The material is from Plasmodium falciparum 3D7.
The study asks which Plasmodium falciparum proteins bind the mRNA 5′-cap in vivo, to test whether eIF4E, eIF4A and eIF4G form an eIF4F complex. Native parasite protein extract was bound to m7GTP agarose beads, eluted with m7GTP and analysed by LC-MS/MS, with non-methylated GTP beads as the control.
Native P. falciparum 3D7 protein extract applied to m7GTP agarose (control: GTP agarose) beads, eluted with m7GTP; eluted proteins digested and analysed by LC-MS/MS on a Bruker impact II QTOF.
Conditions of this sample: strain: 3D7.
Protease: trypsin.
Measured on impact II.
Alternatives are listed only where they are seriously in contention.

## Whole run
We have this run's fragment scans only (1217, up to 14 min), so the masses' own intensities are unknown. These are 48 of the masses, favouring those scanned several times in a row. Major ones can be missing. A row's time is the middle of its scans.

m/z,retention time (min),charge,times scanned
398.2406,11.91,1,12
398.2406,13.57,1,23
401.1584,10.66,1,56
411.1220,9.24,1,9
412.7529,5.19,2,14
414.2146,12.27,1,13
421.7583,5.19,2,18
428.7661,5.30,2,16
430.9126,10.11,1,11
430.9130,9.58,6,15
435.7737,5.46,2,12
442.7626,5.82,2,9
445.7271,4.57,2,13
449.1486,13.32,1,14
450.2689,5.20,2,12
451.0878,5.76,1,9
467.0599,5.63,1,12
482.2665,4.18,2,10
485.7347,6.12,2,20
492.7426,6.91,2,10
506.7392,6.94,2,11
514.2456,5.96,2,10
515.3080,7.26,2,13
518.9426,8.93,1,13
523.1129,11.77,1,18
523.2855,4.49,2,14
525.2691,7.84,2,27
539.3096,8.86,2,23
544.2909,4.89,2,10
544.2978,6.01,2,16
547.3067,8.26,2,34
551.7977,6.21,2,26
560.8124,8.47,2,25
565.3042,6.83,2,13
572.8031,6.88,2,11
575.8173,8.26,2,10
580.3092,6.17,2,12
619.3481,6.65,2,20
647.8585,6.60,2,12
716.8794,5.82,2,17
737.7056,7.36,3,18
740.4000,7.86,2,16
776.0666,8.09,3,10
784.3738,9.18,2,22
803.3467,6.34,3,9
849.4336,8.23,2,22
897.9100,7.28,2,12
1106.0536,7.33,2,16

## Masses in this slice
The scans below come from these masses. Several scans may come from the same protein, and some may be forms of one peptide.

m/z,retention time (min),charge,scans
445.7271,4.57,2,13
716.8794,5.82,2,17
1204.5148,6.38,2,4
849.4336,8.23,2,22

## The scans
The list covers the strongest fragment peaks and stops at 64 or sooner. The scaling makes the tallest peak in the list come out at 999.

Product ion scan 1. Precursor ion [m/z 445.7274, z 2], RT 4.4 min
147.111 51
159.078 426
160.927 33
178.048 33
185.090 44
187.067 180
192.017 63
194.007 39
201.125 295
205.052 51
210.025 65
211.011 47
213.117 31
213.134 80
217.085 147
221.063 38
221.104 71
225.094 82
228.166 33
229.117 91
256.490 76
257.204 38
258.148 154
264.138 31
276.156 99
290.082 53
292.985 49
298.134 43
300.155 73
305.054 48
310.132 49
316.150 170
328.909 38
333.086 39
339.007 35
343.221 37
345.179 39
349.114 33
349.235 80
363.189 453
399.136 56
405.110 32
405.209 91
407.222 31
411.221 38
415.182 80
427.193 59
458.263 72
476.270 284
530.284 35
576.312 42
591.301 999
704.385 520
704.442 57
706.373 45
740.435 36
Assignment: DAIDLSEK
Confidence: secure, 99%
Interpreted peaks: 147.111 -> y1, 276.156 -> y2, 363.189 -> y3, 476.270 -> y4, 591.301 -> y5, 704.385 -> y6, 300.155 -> b3, 415.182 -> b4, 258.148 -> y2-H2O, 345.179 -> y3-H2O, 458.263 -> y4-H2O, 159.078 -> a2, 201.125 -> internal LS, 229.117 -> internal ID, 316.150 -> internal DLS

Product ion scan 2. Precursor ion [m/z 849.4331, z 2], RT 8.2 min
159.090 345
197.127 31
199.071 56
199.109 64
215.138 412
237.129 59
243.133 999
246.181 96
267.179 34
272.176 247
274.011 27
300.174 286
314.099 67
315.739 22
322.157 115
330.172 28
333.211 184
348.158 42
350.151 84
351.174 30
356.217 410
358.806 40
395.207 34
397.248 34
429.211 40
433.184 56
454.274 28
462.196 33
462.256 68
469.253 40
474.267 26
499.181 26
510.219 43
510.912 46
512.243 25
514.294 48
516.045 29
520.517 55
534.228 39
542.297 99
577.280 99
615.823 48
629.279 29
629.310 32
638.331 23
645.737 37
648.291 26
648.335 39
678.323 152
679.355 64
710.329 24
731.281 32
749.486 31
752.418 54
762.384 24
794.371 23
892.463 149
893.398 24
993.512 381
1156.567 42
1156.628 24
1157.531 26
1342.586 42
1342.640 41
Assignment: IEIWYTTITDESVK
Confidence: secure, 99%
Interpreted peaks: 246.181 -> y2, 333.211 -> y3, 462.256 -> y4, 577.280 -> y5, 678.323 -> y6, 892.463 -> y8, 993.512 -> y9, 1156.567 -> y10, 1342.640 -> y11, 243.133 -> b2, 356.217 -> b3, 542.297 -> b4, 215.138 -> a2, 322.157 -> internal WY-CO, 350.151 -> internal WY, 429.211 -> internal EIW, 159.090 -> imm W

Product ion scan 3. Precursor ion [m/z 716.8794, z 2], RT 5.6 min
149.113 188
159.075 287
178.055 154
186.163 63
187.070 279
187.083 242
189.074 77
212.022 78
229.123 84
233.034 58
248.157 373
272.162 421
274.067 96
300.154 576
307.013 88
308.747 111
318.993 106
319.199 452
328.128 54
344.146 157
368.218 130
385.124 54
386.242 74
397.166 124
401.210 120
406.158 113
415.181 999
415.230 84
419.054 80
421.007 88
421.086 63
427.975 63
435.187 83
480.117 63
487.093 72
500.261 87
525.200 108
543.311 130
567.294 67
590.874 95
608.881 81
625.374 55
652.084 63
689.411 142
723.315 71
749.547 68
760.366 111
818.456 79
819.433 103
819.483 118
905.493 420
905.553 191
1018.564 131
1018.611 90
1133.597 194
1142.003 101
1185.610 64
Against scan 1, this peptide measures about 542.30 Da heavier. Shared peaks include that scan's b3 and b4. Shifted by that mass: that scan's y1 to 689.411 (y6 here), y2 to 818.456 (y7 here), y3 to 905.493 (y8 here), y4 to 1018.564 (y9 here), y5 to 1133.597 (y10 here).
Assignment: DAIDLSEKLEATK
Confidence: secure, 99%
Interpreted peaks: 248.157 -> y2, 319.199 -> y3, 689.411 -> y6, 818.456 -> y7, 905.493 -> y8, 1018.564 -> y9, 1133.597 -> y10, 567.294 -> y10^2, 187.070 -> b2, 300.154 -> b3, 415.181 -> b4, 1185.610 -> b11, 543.311 -> y5-H2O, 397.166 -> b4-H2O, 159.075 -> a2, 272.162 -> a3

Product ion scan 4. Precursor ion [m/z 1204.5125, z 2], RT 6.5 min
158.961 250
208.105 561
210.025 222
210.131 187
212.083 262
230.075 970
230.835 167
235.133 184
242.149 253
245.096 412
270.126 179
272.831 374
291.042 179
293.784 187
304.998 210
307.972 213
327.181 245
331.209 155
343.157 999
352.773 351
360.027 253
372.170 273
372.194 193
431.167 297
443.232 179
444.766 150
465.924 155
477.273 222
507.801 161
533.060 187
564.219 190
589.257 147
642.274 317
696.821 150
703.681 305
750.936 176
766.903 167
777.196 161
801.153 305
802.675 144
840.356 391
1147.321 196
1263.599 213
Assignment: DNIQPM(ox)WEDPANSGGGHFEYK
Confidence: uncertain, 55%
Interpreted peaks: 1263.599 -> y12, 230.075 -> b2, 343.157 -> b3

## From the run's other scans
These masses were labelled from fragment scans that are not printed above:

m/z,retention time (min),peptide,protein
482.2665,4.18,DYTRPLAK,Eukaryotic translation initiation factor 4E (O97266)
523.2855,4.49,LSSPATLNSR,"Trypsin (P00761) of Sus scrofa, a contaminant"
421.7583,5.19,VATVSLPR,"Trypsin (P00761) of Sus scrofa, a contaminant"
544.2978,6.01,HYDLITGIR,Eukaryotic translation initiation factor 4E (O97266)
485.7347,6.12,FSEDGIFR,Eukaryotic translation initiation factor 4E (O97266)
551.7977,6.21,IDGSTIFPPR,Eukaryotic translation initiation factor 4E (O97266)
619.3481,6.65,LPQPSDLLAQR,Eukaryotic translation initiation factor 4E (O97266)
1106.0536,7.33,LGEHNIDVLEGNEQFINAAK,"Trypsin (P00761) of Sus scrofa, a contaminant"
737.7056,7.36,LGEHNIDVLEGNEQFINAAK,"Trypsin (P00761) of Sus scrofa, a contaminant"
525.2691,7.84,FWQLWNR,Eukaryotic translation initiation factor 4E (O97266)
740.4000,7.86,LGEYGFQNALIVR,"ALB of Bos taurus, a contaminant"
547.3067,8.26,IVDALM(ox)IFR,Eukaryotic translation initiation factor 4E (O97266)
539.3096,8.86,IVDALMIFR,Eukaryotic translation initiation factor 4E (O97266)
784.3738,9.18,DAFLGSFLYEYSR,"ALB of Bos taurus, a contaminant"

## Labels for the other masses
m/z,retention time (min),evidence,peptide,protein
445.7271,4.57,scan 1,DAIDLSEK,Eukaryotic translation initiation factor 4E (O97266)
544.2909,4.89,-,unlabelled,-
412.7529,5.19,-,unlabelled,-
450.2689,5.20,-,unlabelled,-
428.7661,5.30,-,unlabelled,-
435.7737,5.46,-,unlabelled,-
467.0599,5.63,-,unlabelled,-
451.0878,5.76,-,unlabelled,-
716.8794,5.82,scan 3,DAIDLSEKLEATK,Eukaryotic translation initiation factor 4E (O97266)
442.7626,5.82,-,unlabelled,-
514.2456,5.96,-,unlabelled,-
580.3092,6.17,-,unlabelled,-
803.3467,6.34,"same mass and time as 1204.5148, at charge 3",DNIQPM(ox)WEDPANSGGGHFEYK (uncertain),"Eukaryotic translation initiation factor 4E (O97266), if the peptide is right"
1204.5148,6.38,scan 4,DNIQPM(ox)WEDPANSGGGHFEYK (uncertain),"Eukaryotic translation initiation factor 4E (O97266), if the peptide is right"
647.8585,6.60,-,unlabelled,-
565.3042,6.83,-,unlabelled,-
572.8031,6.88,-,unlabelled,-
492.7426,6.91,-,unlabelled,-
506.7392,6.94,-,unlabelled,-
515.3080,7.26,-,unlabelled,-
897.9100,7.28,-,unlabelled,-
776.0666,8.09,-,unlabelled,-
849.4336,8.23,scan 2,IEIWYTTITDESVK,Eukaryotic translation initiation factor 4E (O97266)
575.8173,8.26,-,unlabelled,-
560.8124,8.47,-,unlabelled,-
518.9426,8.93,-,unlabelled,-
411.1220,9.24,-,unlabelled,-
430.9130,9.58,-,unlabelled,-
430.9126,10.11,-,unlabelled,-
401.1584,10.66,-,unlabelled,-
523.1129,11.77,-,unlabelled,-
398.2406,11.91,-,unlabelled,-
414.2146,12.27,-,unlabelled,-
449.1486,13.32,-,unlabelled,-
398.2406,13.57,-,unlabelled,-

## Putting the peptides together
- Scans 1, 2 and 3: 3 peptides of Eukaryotic translation initiation factor 4E (PF3D7_0315100, O97266). These scans cover residues 12-24 and 181-194 of its 227 residues. Scan 4 may belong here too.